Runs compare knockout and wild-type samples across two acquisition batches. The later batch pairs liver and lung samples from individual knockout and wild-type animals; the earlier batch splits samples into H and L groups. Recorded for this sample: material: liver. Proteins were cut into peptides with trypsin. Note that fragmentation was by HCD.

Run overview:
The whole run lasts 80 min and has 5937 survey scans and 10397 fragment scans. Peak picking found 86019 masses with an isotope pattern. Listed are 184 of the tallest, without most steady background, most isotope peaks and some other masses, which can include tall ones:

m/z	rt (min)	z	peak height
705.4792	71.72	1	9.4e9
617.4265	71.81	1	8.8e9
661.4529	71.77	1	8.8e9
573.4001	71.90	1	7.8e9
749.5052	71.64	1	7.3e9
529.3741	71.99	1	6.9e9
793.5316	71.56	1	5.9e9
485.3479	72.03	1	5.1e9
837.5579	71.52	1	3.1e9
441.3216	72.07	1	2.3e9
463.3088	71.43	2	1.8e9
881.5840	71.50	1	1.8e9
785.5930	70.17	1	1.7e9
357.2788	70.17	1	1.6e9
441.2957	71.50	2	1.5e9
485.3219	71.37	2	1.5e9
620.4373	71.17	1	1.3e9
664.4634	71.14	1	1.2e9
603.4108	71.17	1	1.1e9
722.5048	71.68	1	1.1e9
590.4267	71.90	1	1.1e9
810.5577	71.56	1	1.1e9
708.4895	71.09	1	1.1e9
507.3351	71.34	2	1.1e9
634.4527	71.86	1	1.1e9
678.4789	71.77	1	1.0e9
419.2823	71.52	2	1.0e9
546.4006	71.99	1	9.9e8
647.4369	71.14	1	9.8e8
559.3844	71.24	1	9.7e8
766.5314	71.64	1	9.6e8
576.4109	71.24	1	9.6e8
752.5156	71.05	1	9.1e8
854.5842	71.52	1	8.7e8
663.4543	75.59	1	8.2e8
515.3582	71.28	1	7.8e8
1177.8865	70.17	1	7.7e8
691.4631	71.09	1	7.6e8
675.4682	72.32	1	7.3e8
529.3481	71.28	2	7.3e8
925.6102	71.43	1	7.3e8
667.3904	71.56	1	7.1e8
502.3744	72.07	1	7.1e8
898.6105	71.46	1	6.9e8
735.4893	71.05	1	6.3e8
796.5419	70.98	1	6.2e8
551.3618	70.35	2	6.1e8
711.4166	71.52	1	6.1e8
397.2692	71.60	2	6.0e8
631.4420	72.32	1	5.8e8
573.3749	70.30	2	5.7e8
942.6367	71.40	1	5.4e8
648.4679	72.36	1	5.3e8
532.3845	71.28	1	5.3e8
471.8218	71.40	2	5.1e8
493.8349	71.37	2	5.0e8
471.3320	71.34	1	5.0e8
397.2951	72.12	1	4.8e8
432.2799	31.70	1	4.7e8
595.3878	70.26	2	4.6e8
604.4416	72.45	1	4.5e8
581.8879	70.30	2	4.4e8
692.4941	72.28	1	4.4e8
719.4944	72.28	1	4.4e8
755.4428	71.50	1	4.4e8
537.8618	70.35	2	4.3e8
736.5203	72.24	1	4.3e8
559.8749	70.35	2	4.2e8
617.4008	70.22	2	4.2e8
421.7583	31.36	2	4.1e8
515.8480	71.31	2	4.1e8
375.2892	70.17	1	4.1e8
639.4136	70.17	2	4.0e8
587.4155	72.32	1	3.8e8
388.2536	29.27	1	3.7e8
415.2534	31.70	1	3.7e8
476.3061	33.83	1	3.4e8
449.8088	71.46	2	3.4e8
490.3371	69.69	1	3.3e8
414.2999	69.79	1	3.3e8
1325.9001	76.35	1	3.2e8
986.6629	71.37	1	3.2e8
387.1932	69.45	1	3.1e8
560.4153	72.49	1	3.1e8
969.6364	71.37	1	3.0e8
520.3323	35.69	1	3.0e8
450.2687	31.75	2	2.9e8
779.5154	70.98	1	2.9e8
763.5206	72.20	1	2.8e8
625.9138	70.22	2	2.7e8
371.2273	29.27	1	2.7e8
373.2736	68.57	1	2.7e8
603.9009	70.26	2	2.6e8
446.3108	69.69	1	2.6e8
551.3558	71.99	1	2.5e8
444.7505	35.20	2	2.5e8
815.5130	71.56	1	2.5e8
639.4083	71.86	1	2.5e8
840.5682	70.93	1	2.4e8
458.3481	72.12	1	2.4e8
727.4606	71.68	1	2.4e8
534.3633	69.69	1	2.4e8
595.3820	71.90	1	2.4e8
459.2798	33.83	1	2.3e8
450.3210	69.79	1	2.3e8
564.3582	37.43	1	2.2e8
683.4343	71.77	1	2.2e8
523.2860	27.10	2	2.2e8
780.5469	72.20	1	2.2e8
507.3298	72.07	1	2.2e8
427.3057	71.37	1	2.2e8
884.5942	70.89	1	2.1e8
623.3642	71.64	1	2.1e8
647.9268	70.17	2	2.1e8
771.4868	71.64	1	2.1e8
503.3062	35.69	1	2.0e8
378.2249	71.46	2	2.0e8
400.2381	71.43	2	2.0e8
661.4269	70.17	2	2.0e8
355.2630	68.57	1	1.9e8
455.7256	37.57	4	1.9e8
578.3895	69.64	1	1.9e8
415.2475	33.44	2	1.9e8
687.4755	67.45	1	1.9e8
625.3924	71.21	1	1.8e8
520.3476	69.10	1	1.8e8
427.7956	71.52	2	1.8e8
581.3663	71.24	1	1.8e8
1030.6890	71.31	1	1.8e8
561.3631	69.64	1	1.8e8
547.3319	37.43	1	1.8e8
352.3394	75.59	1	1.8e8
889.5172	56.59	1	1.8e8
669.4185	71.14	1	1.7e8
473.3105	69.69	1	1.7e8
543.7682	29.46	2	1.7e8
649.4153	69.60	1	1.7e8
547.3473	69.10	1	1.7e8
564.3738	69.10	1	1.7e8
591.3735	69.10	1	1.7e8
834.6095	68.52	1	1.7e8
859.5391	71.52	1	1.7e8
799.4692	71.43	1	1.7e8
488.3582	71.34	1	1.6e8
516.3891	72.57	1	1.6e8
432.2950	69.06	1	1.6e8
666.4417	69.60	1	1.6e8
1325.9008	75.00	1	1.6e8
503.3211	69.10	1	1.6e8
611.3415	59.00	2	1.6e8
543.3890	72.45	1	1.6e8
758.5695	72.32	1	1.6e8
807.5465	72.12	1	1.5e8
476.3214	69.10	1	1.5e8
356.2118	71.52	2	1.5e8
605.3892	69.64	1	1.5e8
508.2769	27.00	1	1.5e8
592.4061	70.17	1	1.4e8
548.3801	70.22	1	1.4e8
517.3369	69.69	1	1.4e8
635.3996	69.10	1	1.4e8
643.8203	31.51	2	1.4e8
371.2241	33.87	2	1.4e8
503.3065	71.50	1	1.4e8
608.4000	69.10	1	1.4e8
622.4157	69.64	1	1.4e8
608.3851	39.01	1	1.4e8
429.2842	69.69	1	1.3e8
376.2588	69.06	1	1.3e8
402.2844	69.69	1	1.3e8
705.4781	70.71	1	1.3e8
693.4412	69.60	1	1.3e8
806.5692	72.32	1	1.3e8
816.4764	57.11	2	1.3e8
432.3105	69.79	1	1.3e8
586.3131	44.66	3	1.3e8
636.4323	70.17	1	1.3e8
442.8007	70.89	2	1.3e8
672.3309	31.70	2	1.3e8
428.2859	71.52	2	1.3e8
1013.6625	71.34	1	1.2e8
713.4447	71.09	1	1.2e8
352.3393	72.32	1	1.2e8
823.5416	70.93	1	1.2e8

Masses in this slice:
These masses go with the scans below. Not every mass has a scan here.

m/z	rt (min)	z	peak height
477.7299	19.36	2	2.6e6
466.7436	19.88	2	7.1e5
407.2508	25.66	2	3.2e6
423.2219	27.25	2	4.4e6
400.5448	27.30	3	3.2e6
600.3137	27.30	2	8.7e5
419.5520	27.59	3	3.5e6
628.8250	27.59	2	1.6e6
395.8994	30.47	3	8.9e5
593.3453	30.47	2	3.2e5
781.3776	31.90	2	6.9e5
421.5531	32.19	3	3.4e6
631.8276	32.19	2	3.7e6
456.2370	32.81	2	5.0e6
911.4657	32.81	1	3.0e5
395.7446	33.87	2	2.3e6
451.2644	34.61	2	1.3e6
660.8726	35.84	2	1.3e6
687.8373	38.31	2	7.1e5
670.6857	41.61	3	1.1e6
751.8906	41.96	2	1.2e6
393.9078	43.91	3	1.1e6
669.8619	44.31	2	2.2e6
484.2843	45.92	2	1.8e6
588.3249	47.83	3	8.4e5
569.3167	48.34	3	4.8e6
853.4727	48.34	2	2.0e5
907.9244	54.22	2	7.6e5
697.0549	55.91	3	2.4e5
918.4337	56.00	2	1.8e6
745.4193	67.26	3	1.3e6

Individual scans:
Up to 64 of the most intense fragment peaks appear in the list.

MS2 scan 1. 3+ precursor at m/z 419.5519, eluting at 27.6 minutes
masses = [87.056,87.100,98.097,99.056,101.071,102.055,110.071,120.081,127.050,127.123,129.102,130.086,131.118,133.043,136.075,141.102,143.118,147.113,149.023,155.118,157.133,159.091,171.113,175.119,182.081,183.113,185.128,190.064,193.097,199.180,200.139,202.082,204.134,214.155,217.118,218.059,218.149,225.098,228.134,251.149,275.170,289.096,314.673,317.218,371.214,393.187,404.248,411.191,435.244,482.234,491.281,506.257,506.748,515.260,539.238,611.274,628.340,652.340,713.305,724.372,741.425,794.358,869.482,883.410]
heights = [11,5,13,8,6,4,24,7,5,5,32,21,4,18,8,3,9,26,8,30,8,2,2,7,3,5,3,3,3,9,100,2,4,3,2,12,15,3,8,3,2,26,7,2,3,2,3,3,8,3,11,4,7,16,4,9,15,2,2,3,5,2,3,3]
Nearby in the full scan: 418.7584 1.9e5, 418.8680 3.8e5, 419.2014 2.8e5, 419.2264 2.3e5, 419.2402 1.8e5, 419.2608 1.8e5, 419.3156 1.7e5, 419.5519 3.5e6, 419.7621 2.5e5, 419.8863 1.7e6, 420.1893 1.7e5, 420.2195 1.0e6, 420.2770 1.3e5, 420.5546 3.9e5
Likeliest peptide: (cam)-GLC(cam)GAIHSSVAK
Probability correct: 70%
Fragment assignments:
200.139  a2+
129.102  y1-H2O+
147.113  y1+
289.096  int C(cam)GA
110.071  H immonium
130.086  y1-NH3+
133.043  C(cam) immonium
515.260  y10++
218.149  y2+
628.340  y6+
218.059  int C(cam)G
87.056  a1+
491.281  y5+
143.118  int VA-CO
228.134  b2+
435.244  y9++
157.133  int AI-CO
506.748  y10-NH3++
314.673  y6++
741.425  y7+
506.257  y10-H2O++
404.248  y4+
869.482  y9+
185.128  int AI
251.149  int IH
371.214  y7++
190.064  int C(cam)G-CO
225.098  int HS
317.218  y3+
171.113  int VA

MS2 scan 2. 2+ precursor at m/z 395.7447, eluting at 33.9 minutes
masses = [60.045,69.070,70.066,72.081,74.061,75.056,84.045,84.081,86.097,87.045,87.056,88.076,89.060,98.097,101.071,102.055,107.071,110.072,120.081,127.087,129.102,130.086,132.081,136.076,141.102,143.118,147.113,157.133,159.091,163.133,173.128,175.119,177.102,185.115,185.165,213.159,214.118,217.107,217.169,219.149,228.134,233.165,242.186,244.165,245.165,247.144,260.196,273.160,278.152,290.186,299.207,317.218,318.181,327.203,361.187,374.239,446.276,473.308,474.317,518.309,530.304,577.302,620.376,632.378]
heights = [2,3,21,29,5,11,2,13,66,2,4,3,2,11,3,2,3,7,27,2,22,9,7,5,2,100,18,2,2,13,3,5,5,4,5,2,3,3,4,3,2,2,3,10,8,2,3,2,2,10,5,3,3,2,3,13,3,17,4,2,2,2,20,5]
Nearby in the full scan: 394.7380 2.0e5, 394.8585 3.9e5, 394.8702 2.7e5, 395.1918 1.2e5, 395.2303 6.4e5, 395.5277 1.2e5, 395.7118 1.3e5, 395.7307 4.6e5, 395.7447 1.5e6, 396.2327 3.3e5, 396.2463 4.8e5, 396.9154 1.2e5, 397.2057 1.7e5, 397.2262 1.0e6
Likeliest peptide: (cam)-LFVGGIK
Probability correct: 90%
Fragment assignments:
143.118  a1+
86.097  L/I immonium
72.081  V immonium
120.081  F immonium
129.102  y1-H2O+
620.376  y6+
147.113  y1+
473.308  y5+
374.239  y4+
84.081  K-NH3 immonium
290.186  a2+
130.086  y1-NH3+
299.207  y3-H2O+
361.187  int FVGG
242.186  y2-H2O+
260.196  y2+
317.218  y3+
219.149  int FV-CO
318.181  b2+
214.118  int VGG
228.134  int GGI
247.144  int FV
327.203  int VGGI

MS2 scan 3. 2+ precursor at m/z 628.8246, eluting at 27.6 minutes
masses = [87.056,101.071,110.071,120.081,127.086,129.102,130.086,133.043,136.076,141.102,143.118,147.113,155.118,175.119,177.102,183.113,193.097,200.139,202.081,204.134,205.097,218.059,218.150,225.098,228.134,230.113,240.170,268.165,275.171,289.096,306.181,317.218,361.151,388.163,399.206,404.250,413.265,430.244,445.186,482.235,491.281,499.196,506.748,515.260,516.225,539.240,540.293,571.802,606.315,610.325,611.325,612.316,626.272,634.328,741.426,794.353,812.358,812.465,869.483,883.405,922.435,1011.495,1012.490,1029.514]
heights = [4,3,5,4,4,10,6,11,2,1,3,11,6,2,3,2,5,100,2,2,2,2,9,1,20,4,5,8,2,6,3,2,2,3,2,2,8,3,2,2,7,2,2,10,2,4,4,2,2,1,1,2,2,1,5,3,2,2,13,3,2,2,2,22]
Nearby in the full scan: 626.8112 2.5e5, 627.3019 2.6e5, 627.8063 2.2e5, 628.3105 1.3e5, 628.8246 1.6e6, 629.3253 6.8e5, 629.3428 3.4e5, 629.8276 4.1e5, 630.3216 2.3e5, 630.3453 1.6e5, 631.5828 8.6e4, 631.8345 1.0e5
Likeliest peptide: (cam)-GLC(cam)GAIHSSVAK
Probability correct: 85%
Fragment assignments:
200.139  a2+
1029.514  y10+
228.134  b2+
869.483  y9+
147.113  y1+
133.043  C(cam) immonium
515.260  y10++
129.102  y1-H2O+
218.150  y2+
491.281  y5+
289.096  int C(cam)GA
130.086  y1-NH3+
110.071  H immonium
741.426  y7+
87.056  a1+
388.163  b3+
1012.490  y10-NH3+
218.059  int C(cam)G
404.250  y4+
445.186  b4+
812.465  y8+
516.225  b5+
1011.495  y10-H2O+
506.748  y10-NH3++
571.802  y11++
317.218  y3+
610.325  y6-H2O+
225.098  int HS

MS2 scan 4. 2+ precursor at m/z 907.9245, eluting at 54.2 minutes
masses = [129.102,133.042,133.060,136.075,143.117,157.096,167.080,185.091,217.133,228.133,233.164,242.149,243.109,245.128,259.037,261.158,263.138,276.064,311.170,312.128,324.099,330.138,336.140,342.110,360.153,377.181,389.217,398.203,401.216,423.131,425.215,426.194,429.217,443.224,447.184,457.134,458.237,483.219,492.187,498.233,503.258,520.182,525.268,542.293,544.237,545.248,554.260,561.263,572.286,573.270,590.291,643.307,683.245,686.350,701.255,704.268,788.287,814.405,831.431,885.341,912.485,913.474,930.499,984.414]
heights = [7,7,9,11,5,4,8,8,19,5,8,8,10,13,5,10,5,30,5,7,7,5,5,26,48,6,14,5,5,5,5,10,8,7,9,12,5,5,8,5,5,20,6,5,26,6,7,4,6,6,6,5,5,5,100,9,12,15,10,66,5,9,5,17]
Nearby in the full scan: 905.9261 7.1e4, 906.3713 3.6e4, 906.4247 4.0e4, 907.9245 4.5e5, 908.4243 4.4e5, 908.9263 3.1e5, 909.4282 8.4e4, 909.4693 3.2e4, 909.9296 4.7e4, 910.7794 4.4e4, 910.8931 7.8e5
Likeliest peptide: FLQNSLGAVPSPFDC(cam)Y
Probability correct: 99%
Fragment assignments:
701.255  y5+
885.341  y7+
360.153  int PFD
276.064  int DC(cam)
342.110  y2+
544.237  int PSPFD
520.182  int PFDC(cam)
217.133  int PF-CO
984.414  y8+
814.405  b8-NH3+
389.217  b3+
245.128  int PF
457.134  y3+
788.287  y6+
136.075  Y immonium
261.158  b2+
243.109  int QN
831.431  b8+
913.474  b9-NH3+
704.268  int PSPFDC(cam)
447.184  int SPFD
242.149  int LQ
167.080  int PS-H2O
233.164  a2+
185.091  int PS
133.042  C(cam) immonium
443.224  int LQNS
324.099  y2-H2O+
312.128  int QNS-H2O
590.291  b5+
330.138  int QNS
228.133  int GAV
423.131  int FDC(cam)
683.245  y5-H2O+
912.485  b9-H2O+
686.350  b6-NH3+
503.258  b4+
930.499  b9+
157.096  int PS-CO

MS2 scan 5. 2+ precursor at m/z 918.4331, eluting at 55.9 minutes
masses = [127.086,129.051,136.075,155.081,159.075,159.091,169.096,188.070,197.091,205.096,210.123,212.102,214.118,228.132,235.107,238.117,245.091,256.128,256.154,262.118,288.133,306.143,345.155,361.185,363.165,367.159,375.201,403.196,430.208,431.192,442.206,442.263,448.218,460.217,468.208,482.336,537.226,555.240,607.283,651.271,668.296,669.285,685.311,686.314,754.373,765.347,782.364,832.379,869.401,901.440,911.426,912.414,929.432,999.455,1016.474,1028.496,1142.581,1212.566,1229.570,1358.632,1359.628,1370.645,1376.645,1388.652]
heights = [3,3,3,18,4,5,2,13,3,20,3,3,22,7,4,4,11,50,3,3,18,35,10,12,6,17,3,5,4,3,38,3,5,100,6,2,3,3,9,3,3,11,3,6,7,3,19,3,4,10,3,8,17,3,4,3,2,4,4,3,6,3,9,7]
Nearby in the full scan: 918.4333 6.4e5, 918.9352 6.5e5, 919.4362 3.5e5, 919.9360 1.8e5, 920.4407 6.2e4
Likeliest peptide: VNFSPPGDTSNLFPGTW
Probability correct: 99%
Fragment assignments:
460.217  y4+
256.128  int PGT
442.206  y4-H2O+
306.143  y2+
214.118  b2+
205.096  y1+
155.081  int PG
288.133  y2-H2O+
367.159  int PPGD
361.185  b3+
345.155  y3-H2O+
607.283  y5+
1376.645  b13+
228.132  int NL
1388.652  y13+
363.165  y3+
468.208  int PPGDT
159.091  W immonium
403.196  int FPGT
448.218  b4+
1229.570  b12+
235.107  int FS
159.075  int GT
430.208  b4-H2O+
238.117  int PGT-H2O
1358.632  b13-H2O+
555.240  int PPGDTS
197.091  b2-NH3+
127.086  int PG-CO
262.118  int NF
375.201  int NLF
431.192  b4-NH3+

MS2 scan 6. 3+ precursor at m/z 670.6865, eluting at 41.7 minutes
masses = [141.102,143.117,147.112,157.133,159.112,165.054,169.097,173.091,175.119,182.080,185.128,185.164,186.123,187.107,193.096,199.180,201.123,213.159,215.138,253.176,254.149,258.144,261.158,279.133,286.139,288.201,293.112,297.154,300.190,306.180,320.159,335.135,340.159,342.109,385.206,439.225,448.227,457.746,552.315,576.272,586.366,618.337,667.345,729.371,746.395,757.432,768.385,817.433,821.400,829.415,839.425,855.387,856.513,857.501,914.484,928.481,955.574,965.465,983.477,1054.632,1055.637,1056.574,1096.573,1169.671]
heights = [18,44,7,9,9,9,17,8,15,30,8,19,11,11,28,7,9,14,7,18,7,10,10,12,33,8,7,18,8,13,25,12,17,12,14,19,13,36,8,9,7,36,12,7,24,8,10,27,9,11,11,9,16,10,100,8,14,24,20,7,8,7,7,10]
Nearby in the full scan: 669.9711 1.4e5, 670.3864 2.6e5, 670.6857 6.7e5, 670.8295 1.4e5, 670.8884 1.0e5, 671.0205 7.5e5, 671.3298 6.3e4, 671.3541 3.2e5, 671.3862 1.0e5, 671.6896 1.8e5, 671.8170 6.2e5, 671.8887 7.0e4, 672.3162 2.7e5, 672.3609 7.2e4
Likeliest peptide: TTHVLDTASGLPAQGLC(cam)LR
Probability correct: 99%
Fragment assignments:
914.484  y8+
618.337  y5+
457.746  y8++
817.433  y7+
746.395  y6+
965.465  b10-H2O+
983.477  b10+
185.164  int VL-CO
439.225  b4+
141.102  int PA-CO
297.154  int PAQ
169.097  int PA
340.159  b3+
175.119  y1+
213.159  int VL
448.227  y3+
667.345  b6+
839.425  b8+
258.144  int SGL
768.385  b7+
173.091  int TA
552.315  b5+
288.201  y2+
1096.573  b11+
729.371  y6-NH3+

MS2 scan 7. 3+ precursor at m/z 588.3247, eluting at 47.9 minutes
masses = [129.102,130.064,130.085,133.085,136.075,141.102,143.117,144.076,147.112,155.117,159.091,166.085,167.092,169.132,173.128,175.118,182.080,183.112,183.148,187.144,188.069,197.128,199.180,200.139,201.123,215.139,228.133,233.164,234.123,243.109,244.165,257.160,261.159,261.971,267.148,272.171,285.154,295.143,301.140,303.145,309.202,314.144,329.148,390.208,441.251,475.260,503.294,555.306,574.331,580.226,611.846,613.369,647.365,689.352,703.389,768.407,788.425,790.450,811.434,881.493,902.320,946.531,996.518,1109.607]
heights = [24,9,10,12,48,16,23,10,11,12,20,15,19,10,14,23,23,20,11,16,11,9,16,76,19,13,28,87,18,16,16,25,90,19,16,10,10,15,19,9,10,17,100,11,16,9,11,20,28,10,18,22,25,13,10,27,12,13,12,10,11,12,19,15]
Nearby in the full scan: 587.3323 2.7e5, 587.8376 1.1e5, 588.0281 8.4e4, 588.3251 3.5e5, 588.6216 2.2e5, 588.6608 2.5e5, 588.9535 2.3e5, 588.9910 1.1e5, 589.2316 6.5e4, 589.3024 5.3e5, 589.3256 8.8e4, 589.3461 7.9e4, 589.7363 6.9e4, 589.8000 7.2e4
Likeliest peptide: NLNQALLDLH(cam)ALGSAR
Probability correct: 75%
Fragment assignments:
200.139  a2+
574.331  y6+
228.133  b2+
768.407  y7+
647.365  y12++
175.118  y1+
555.306  y10++
996.518  y9+
611.846  y11++
314.144  int NQA
441.251  y8++
1109.607  y10+
390.208  y4+
503.294  y5+
881.493  y8+

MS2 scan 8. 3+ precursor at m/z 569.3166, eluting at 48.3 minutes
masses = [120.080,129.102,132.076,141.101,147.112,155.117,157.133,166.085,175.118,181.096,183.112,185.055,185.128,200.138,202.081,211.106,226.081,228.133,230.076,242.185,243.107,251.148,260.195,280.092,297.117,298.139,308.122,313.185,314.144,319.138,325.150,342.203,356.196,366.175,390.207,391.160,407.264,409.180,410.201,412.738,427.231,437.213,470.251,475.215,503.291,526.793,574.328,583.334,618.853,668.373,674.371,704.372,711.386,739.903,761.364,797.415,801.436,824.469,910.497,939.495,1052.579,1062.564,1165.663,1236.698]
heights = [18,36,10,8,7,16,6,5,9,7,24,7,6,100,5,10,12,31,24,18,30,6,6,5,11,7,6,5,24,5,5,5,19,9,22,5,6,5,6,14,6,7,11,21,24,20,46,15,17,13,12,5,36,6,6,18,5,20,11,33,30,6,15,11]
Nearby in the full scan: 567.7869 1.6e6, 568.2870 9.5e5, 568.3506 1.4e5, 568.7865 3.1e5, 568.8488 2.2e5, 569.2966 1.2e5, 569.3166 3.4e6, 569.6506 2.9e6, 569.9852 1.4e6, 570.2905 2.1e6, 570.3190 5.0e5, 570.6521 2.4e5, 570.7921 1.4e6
Likeliest peptide: NLNQALLDLHALGSAR
Probability correct: 99%
Fragment assignments:
200.138  a2+
574.328  y6+
711.386  y7+
939.495  y9+
228.133  b2+
243.107  int NQ
1052.579  y10+
503.291  y5+
314.144  int NQA
390.207  y4+
824.469  y8+
526.793  y10++
356.196  y7++
618.853  y12++
1165.663  y11+
583.334  y11++
412.738  y8++
674.371  y13-NH3++
1236.698  y12+
470.251  y9++
211.106  b2-NH3+
366.175  int DLH
175.118  y1+
437.213  int DLHA
739.903  y14++
185.128  int AL
251.148  int LH
427.231  int LNQA
157.133  int AL-CO
342.203  int LLD
325.150  b3-NH3+
313.185  int QAL

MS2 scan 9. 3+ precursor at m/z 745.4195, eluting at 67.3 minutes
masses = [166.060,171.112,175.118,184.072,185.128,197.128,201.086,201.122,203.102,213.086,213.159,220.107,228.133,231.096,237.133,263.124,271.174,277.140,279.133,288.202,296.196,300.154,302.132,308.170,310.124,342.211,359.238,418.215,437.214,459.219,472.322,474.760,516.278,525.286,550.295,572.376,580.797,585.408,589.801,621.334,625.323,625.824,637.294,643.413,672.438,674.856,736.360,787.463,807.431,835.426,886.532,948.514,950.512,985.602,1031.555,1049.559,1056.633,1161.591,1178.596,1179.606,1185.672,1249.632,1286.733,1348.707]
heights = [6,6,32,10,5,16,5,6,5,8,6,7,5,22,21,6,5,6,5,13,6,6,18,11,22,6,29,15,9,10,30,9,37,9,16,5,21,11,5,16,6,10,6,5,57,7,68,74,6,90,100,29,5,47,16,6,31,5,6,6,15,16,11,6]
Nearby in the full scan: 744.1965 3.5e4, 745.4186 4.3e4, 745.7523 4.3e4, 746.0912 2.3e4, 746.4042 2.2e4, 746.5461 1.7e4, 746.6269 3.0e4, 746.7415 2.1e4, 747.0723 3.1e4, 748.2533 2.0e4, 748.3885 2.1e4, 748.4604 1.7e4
Likeliest peptide: VHAELADVLTEAVVDSILAIR
Probability correct: 99%
Fragment assignments:
886.532  y8+
835.426  b8+
787.463  y7+
736.360  b7+
672.438  y6+
985.602  y9+
516.278  b10-H2O++
175.118  y1+
1056.633  y10+
472.322  y4+
948.514  b9+
359.238  y3+
231.096  int TE
580.797  b11-H2O++
237.133  b2+
302.132  int TEA
1249.632  b12+
621.334  b6+
1031.555  b10-H2O+
550.295  b5+
418.215  b8++
1185.672  y11+
288.202  y2+
1286.733  y12+
308.170  b3+
585.408  y5+
437.214  b4+
525.286  b10++
474.760  b9++
213.086  int TE-H2O
674.856  b13++
1179.606  b11+ isotope
807.431  a8+
342.211  y3-NH3+
1348.707  b13+
171.112  int AV
1049.559  b10+
300.154  int LAD
625.323  b12++
213.159  int VL
1178.596  b11+
201.122  int SI
271.174  y2-NH3+
185.128  int LA
589.801  b11++
201.086  int AE
203.102  int TE-CO

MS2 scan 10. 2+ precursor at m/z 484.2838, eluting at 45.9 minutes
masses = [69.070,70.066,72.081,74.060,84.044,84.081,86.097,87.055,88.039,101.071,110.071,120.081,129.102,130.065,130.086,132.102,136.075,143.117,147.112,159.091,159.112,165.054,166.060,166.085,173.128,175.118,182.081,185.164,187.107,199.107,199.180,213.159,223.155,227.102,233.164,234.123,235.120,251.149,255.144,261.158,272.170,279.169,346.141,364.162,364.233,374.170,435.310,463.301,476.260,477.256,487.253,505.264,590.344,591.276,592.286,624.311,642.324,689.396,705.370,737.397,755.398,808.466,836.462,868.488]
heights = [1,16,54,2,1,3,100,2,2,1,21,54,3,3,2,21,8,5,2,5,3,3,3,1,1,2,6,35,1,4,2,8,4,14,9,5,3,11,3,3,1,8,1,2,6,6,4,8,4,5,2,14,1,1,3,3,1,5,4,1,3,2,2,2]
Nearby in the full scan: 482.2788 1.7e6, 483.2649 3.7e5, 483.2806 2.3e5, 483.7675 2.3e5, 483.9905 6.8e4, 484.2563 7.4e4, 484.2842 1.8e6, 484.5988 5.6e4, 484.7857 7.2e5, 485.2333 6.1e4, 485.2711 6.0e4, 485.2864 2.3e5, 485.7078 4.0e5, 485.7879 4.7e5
Likeliest peptide: VILHPEFL
Probability correct: 99%
Fragment assignments:
86.097  L/I immonium
72.081  V immonium
120.081  F immonium
185.164  a2+
132.102  y1+
110.071  H immonium
70.066  P immonium
505.264  y4+
227.102  int PE
251.149  int LH
213.159  b2+
279.169  y2+
463.301  b4+
364.233  int ILH
374.170  int PEF
689.396  b6+
223.155  int LH-CO
199.107  int PE-CO
624.311  y5-H2O+
235.120  int HP
261.158  y2-H2O+
487.253  y4-H2O+
808.466  a7+
868.488  y7+
836.462  b7+
364.162  int HPE
84.044  E-H2O immonium
737.397  y6-H2O+
642.324  y5+

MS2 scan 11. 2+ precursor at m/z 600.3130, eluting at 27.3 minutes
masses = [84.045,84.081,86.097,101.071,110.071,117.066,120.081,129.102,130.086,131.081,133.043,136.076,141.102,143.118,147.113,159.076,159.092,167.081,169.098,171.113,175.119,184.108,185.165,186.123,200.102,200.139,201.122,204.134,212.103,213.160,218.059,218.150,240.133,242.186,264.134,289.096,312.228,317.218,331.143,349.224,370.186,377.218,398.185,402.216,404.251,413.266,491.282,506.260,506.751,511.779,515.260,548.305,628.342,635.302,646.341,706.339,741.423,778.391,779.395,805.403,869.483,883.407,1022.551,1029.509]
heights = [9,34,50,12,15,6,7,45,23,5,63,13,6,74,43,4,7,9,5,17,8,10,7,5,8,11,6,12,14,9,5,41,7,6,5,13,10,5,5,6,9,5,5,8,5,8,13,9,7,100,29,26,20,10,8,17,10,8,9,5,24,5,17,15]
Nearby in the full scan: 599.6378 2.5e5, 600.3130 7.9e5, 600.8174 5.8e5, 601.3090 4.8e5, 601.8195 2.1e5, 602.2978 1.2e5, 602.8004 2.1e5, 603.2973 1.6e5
Relative to scan 3, this peptide measures about 57.02 Da lighter. Recurring here: scan 3's y2+, y3+, y4+, y5+, y7+, y9+, y10+ and y10++. Moved by the same mass: scan 3's b2+ to 171.113, b3+ to 331.143.
Likeliest peptide: GLC(cam)GAIHSSVAK
Probability correct: 99%
Fragment assignments:
143.118  a2+
133.043  C(cam) immonium
86.097  L/I immonium
129.102  y1-H2O+
147.113  y1+
218.150  y2+
84.081  K-NH3 immonium
515.260  y10++
869.483  y9+
130.086  y1-NH3+
628.342  y6+
171.113  b2+
110.071  H immonium
1029.509  y10+
289.096  int C(cam)GA
491.282  y5+
200.139  y2-H2O+
741.423  y7+
506.260  y10-H2O++
506.751  y10-NH3++
201.122  y2-NH3+
317.218  y3+
331.143  b3+
218.059  int C(cam)G
883.407  b9+
404.251  y4+

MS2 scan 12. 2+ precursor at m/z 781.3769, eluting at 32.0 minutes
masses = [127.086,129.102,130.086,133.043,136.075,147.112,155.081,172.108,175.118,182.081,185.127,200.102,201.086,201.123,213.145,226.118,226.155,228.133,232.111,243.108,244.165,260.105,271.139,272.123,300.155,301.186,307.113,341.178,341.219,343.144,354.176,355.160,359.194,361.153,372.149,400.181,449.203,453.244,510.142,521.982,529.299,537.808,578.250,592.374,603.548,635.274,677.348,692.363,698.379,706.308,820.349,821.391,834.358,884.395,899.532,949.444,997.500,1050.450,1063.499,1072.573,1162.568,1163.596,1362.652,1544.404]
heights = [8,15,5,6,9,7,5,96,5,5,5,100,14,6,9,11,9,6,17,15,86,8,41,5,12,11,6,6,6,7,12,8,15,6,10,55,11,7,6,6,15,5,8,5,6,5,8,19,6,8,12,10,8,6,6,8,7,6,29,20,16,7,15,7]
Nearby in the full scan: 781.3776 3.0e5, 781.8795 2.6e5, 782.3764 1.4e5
Likeliest peptide: (cam)-AAAEVNQEYGLDPK
Probability correct: 70%
Fragment assignments:
200.102  b2+
172.108  a2+
244.165  y2+
400.181  b4+
271.139  b3+
1063.499  y9+
692.363  y6+
1162.568  y10+
1362.652  y12+
529.299  y5+
243.108  int NQ
359.194  y3+
129.102  y1-H2O+
201.086  int AE
300.155  int AEV
449.203  int YGLD
372.149  int NQE
821.391  y7+
226.155  y2-H2O+
136.075  Y immonium
147.112  y1+
341.178  y3-H2O+
130.086  y1-NH3+
272.123  int AAE

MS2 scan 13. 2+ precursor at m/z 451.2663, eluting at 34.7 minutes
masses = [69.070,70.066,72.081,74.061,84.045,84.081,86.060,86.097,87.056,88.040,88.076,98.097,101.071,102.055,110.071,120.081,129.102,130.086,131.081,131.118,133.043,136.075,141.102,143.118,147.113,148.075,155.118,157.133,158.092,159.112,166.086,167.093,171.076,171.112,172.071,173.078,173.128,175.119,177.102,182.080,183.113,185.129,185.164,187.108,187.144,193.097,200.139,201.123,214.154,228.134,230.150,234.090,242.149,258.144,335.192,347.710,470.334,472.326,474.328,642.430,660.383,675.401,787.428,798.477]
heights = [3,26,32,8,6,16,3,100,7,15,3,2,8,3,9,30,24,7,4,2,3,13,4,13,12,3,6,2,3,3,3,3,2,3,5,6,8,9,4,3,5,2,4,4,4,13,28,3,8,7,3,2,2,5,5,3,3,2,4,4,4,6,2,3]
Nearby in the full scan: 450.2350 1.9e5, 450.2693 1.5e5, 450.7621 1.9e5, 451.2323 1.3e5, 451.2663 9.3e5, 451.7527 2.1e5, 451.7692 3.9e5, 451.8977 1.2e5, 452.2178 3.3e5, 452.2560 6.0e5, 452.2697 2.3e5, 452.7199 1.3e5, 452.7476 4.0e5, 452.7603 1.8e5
Likeliest peptide: none found

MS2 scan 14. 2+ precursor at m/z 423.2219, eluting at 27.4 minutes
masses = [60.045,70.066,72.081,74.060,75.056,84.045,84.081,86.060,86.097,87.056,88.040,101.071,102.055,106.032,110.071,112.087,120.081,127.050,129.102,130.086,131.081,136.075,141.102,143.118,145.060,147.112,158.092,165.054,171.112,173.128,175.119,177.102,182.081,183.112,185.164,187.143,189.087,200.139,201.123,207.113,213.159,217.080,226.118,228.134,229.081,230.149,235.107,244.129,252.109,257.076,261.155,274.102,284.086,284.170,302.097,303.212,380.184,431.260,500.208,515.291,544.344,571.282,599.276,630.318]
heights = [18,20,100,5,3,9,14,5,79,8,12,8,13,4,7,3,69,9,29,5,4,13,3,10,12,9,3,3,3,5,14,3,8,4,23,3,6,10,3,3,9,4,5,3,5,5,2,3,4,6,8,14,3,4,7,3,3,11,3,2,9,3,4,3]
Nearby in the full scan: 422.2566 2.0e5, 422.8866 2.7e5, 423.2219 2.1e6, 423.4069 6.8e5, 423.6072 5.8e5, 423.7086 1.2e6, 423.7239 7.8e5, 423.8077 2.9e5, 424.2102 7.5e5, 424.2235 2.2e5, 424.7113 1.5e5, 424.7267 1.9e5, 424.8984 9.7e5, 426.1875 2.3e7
Likeliest peptide: (cam)-DELGLNK
Probability correct: 35%
Fragment assignments:
86.097  L/I immonium
129.102  y1-H2O+
84.081  K-NH3 immonium
274.102  a2+
102.055  E immonium
88.040  D immonium
145.060  a1+
431.260  y4+
84.045  E-H2O immonium
544.344  y5+
147.112  y1+
261.155  y2+
87.056  N immonium
302.097  b2+
130.086  y1-NH3+
244.129  y2-NH3+
284.086  b2-H2O+

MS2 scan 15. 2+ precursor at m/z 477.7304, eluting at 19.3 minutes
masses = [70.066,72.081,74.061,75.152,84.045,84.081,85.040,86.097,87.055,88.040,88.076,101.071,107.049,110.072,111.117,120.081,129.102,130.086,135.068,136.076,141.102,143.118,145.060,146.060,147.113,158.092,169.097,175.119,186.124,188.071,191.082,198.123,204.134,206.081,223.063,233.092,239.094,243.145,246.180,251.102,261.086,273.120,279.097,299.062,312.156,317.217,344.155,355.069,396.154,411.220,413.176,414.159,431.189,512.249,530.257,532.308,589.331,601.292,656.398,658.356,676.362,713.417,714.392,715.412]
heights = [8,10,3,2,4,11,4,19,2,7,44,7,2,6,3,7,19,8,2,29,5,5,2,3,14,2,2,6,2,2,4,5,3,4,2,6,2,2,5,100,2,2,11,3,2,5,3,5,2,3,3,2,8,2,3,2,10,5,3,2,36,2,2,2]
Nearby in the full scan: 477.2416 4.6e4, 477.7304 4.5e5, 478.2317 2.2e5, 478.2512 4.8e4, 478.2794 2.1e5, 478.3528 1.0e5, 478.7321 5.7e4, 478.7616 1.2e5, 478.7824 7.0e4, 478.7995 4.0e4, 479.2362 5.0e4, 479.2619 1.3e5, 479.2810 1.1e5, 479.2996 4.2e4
Likeliest peptide: DYSGSQAVK
Probability correct: 99%
Fragment assignments:
251.102  a2+
676.362  y7+
136.076  Y immonium
129.102  y1-H2O+
147.113  y1+
84.081  K-NH3 immonium
279.097  b2+
589.331  y6+
72.081  V immonium
130.086  y1-NH3+
88.040  a1+
101.071  Q immonium
246.180  y2+
317.217  y3+
84.045  Q-NH3 immonium
344.155  int GSQA
145.060  int SG
658.356  y7-H2O+
532.308  y5+
261.086  b2-H2O+
273.120  int GSQ

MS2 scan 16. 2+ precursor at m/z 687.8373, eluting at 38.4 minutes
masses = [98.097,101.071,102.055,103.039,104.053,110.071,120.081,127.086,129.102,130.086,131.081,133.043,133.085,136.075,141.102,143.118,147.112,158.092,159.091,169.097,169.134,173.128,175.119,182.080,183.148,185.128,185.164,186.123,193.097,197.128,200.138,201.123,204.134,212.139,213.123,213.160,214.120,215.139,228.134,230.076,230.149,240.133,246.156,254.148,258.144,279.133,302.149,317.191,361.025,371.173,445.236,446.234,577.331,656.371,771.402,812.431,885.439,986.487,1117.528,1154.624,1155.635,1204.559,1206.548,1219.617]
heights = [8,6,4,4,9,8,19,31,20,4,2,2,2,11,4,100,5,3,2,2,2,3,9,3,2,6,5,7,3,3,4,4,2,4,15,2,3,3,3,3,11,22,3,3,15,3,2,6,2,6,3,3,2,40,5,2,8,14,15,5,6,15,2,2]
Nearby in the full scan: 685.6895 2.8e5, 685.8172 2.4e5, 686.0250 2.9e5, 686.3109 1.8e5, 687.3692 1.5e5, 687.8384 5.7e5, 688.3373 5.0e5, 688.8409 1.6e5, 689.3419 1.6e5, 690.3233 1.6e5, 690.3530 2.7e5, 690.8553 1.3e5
Likeliest peptide: (cam)-LSMTNDPLEAAR
Probability correct: 85%
Fragment assignments:
143.118  a1+
656.371  y6+
240.133  b2-H2O+
1117.528  y10+
258.144  b2+
1204.559  y11+
986.487  y9+
230.149  a2+
104.053  M immonium
175.119  y1+
885.439  y8+
371.173  b3-H2O+
317.191  y3+
771.402  y7+
102.055  E immonium
230.076  int ND
246.156  y2+
158.092  y1-NH3+
446.234  y4+

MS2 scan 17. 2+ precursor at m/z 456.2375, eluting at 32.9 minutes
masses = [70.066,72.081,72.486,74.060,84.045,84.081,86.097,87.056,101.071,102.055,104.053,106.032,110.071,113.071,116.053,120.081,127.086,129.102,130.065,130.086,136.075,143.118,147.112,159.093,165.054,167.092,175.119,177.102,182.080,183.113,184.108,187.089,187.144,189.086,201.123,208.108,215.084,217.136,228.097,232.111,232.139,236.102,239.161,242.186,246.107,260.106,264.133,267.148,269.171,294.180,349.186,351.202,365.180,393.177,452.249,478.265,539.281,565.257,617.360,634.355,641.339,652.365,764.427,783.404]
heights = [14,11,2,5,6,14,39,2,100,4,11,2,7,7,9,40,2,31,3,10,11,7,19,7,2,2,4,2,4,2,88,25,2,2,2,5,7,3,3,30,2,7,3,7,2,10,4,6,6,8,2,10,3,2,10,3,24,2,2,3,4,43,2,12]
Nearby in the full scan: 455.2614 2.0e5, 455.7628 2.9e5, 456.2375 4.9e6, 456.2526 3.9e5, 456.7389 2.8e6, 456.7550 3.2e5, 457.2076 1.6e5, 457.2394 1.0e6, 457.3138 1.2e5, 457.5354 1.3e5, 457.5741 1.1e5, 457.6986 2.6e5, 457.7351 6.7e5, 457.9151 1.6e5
Likeliest peptide: (cam)-AMLSTGFK
Probability correct: 85%
Fragment assignments:
101.071  a1+
652.365  y6+
120.081  F immonium
86.097  L/I immonium
129.102  y1-H2O+
232.111  a2+
539.281  y5+
147.112  y1+
84.081  K-NH3 immonium
783.404  y7+
104.053  M immonium
260.106  b2+
452.249  y4+
351.202  y3+
130.086  y1-NH3+
294.180  y2+
74.060  T immonium
634.355  y6-H2O+
228.097  int STG-H2O
201.123  int LS
393.177  int STGF
246.107  int STG
189.086  int ST
183.113  int LS-H2O

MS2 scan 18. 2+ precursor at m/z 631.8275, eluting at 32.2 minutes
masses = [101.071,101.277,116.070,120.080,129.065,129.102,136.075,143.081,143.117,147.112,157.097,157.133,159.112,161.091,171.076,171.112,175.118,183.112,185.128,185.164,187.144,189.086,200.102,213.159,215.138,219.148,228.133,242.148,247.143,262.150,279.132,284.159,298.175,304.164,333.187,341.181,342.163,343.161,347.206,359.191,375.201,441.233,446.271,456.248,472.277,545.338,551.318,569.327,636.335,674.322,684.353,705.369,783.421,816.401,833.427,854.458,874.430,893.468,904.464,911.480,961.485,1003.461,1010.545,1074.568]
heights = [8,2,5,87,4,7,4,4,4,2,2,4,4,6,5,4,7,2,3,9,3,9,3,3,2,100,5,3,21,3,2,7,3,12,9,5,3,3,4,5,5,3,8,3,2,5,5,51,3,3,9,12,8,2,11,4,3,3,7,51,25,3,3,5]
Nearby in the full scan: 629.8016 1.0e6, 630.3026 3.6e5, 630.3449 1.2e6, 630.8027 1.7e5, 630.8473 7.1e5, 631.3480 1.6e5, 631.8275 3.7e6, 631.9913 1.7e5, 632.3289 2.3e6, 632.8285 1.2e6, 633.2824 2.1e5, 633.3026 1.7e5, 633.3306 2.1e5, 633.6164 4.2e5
Likeliest peptide: STLGAQC(cam)VIASR
Probability correct: 99%
Fragment assignments:
961.485  y9+
705.369  y6+
833.427  y7+
333.187  y3+
189.086  b2+
101.071  Q immonium
446.271  y4+
284.159  b3-H2O+
175.118  y1+
904.464  y8+
161.091  a2+
1074.568  y10+
171.076  b2-H2O+
545.338  y5+
341.181  b4-H2O+
359.191  b4+
262.150  y2+
242.148  int LGA
816.401  y7-NH3+

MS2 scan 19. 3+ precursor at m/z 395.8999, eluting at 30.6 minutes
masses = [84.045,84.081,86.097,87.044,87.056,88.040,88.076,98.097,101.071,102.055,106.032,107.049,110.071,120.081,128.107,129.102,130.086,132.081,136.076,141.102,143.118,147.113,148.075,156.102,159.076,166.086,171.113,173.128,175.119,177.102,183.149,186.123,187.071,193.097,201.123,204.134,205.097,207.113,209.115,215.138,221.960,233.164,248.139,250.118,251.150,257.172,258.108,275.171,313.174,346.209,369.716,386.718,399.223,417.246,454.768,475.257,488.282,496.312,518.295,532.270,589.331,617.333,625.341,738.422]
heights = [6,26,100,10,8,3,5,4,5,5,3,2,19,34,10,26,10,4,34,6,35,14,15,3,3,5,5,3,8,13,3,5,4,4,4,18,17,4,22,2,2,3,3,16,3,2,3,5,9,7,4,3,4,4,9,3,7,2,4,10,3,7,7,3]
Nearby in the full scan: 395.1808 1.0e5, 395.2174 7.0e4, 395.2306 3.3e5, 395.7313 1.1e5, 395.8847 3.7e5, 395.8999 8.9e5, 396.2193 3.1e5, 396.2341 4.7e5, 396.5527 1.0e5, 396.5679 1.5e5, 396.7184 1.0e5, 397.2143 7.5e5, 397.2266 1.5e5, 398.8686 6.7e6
Likeliest peptide: (cam)-LKELIGEAAGK
Probability correct: 85%
Fragment assignments:
86.097  L/I immonium
143.118  a1+
129.102  y1-H2O+
84.081  K-NH3 immonium
204.134  y2+
147.113  y1+
130.086  y1-NH3+
532.270  y6+
346.209  y4+
141.102  b2-H2O++
84.045  E-H2O immonium
186.123  y2-H2O+
171.113  b1+
102.055  E immonium
275.171  y3+
258.108  int GEA

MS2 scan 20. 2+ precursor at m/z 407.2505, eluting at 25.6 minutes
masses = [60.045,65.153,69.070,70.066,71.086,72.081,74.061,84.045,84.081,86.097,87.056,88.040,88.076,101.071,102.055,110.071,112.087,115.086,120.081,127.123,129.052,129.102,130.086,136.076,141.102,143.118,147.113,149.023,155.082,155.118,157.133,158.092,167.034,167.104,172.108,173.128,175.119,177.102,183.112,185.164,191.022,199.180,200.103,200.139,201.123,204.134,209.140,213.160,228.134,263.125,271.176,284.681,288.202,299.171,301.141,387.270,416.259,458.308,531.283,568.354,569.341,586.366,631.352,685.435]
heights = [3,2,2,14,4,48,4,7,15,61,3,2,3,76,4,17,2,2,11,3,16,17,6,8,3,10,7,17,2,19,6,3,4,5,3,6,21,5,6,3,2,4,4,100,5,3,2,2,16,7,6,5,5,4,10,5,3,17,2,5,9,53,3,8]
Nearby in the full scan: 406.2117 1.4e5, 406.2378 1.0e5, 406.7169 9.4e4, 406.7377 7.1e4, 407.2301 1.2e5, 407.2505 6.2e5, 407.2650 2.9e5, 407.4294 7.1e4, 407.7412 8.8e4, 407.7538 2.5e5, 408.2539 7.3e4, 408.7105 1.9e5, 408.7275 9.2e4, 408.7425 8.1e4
Likeliest peptide: (cam)-AVQAVLR
Probability correct: 80%
Fragment assignments:
200.139  a2+
101.071  a1+
86.097  L/I immonium
586.366  y5+
72.081  V immonium
175.119  y1+
458.308  y4+
228.134  b2+
569.341  y5-NH3+
685.435  y6+
84.045  Q-NH3 immonium
271.176  y2-NH3+
387.270  y3+
288.202  y2+
200.103  int QA
299.171  int VQA
158.092  y1-NH3+
185.164  int VL-CO
172.108  int QA-CO
213.160  int VL
112.087  R-NH3 immonium

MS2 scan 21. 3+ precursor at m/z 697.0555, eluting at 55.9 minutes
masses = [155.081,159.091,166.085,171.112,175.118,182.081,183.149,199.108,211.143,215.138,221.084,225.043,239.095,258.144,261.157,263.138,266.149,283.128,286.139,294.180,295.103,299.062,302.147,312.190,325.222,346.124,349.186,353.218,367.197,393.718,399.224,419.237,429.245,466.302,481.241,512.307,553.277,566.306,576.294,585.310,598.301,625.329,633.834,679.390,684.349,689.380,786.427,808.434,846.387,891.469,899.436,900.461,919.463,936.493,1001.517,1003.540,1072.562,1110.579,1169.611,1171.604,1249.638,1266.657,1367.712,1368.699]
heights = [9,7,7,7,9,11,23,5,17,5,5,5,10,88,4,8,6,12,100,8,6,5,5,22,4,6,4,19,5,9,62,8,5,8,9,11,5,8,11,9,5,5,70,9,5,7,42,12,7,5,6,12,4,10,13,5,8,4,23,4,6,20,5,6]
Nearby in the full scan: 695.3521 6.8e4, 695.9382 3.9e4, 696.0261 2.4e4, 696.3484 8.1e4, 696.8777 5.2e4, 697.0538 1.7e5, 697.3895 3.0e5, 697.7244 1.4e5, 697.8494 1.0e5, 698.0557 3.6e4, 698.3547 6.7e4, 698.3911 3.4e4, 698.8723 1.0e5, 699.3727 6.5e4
Likeliest peptide: (cam)-DLLLPITPPATNPLLQC(cam)R
Probability correct: 70%
Fragment assignments:
286.139  b2+
258.144  a2+
633.834  y11++
399.224  b3+
786.427  y6+
1169.611  y10+
183.149  int LP-CO
312.190  int PIT
1266.657  y11+
211.143  int LP
1001.517  y8+
900.461  y7+
576.294  y4+
512.307  b4+
393.718  y6++
585.310  y10++
481.241  int PPATN
175.118  y1+
1072.562  y9+
294.180  int PIT-H2O
689.380  y5+
171.112  int TP-CO
1249.638  y11-NH3+
266.149  int PPA
625.329  y11-NH3++
215.138  int IT
1367.712  y12+
199.108  int TP
684.349  y12++
367.197  int TPPA

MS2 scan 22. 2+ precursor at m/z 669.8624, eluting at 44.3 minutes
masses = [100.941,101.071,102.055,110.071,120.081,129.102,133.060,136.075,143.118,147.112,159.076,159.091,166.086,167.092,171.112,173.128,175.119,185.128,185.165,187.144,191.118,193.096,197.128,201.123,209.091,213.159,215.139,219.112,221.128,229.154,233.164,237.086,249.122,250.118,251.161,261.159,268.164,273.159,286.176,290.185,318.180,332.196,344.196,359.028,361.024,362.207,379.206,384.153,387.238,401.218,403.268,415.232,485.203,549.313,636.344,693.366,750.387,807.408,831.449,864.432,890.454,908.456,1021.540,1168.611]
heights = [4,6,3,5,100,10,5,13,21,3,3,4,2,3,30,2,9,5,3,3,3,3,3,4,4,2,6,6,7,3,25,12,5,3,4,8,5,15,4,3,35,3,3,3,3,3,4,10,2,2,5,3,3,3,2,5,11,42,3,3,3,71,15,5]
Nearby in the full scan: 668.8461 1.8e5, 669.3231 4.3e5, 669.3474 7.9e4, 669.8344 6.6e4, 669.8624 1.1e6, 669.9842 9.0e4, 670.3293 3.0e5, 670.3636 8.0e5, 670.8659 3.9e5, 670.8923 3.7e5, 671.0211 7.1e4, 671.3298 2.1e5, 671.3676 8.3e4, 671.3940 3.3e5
Likeliest peptide: VAFITGGGSGIGFR
Probability correct: 99%
Fragment assignments:
120.081  F immonium
908.456  y10+
807.408  y9+
318.180  b3+
171.112  b2+
233.164  int FI-CO
143.118  a2+
1021.540  y11+
750.387  y8+
175.119  y1+
261.159  int FI
215.139  int IT
219.112  int AF
1168.611  y12+
693.366  y7+
379.206  y3+
191.118  int AF-CO
159.076  int TG
344.196  int FIT-H2O
290.185  a3+
549.313  y5+
187.144  int IT-CO
197.128  int IT-H2O
332.196  int AFI
362.207  int FIT
636.344  y6+

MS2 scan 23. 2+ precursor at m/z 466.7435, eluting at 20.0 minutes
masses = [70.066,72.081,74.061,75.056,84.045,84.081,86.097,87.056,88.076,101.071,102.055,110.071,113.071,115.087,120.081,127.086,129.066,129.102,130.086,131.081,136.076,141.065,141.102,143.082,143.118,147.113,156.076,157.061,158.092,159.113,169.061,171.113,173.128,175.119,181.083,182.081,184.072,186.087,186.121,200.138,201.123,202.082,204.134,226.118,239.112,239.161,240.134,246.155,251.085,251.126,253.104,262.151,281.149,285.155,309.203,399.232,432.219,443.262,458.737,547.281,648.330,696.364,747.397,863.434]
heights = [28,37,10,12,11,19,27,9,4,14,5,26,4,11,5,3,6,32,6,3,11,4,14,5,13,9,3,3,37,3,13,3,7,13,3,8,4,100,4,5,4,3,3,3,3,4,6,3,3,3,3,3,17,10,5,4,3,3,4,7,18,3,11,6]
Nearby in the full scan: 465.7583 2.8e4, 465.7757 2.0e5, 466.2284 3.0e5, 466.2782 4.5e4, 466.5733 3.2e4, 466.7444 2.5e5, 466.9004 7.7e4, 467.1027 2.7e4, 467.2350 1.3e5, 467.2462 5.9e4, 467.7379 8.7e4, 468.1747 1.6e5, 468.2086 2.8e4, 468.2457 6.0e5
Likeliest peptide: (cam)-GAVTGSVER
Probability correct: 40%
Fragment assignments:
186.087  b2+
158.092  a2+
72.081  V immonium
648.330  y6+
175.119  y1+
747.397  y7+
84.045  E-H2O immonium
74.061  T immonium
285.155  b3+
87.056  a1+
547.281  y5+
102.055  E immonium

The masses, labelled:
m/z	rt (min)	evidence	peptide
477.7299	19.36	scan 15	DYSGSQAVK
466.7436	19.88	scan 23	(cam)-GAVTGSVER (only a guess)
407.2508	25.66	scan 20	(cam)-AVQAVLR (uncertain)
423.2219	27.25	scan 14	(cam)-DELGLNK (only a guess)
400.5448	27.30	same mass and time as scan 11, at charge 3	GLC(cam)GAIHSSVAK
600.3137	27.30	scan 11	GLC(cam)GAIHSSVAK
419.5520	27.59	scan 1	(cam)-GLC(cam)GAIHSSVAK (uncertain)
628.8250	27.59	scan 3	(cam)-GLC(cam)GAIHSSVAK
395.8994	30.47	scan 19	(cam)-LKELIGEAAGK
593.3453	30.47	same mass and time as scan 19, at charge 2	(cam)-LKELIGEAAGK
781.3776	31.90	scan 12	(cam)-AAAEVNQEYGLDPK (uncertain)
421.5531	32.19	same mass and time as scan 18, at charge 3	STLGAQC(cam)VIASR
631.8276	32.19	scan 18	STLGAQC(cam)VIASR
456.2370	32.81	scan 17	(cam)-AMLSTGFK
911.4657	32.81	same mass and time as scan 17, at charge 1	(cam)-AMLSTGFK
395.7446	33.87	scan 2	(cam)-LFVGGIK
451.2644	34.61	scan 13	unknown
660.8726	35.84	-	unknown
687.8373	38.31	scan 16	(cam)-LSMTNDPLEAAR
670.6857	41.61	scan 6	TTHVLDTASGLPAQGLC(cam)LR
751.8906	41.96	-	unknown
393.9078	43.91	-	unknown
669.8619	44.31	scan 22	VAFITGGGSGIGFR
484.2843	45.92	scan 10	VILHPEFL
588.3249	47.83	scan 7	NLNQALLDLH(cam)ALGSAR (uncertain)
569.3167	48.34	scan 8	NLNQALLDLHALGSAR
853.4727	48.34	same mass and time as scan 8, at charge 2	NLNQALLDLHALGSAR
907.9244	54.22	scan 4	FLQNSLGAVPSPFDC(cam)Y
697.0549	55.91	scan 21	(cam)-DLLLPITPPATNPLLQC(cam)R (uncertain)
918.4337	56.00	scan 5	VNFSPPGDTSNLFPGTW
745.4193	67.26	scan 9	VHAELADVLTEAVVDSILAIR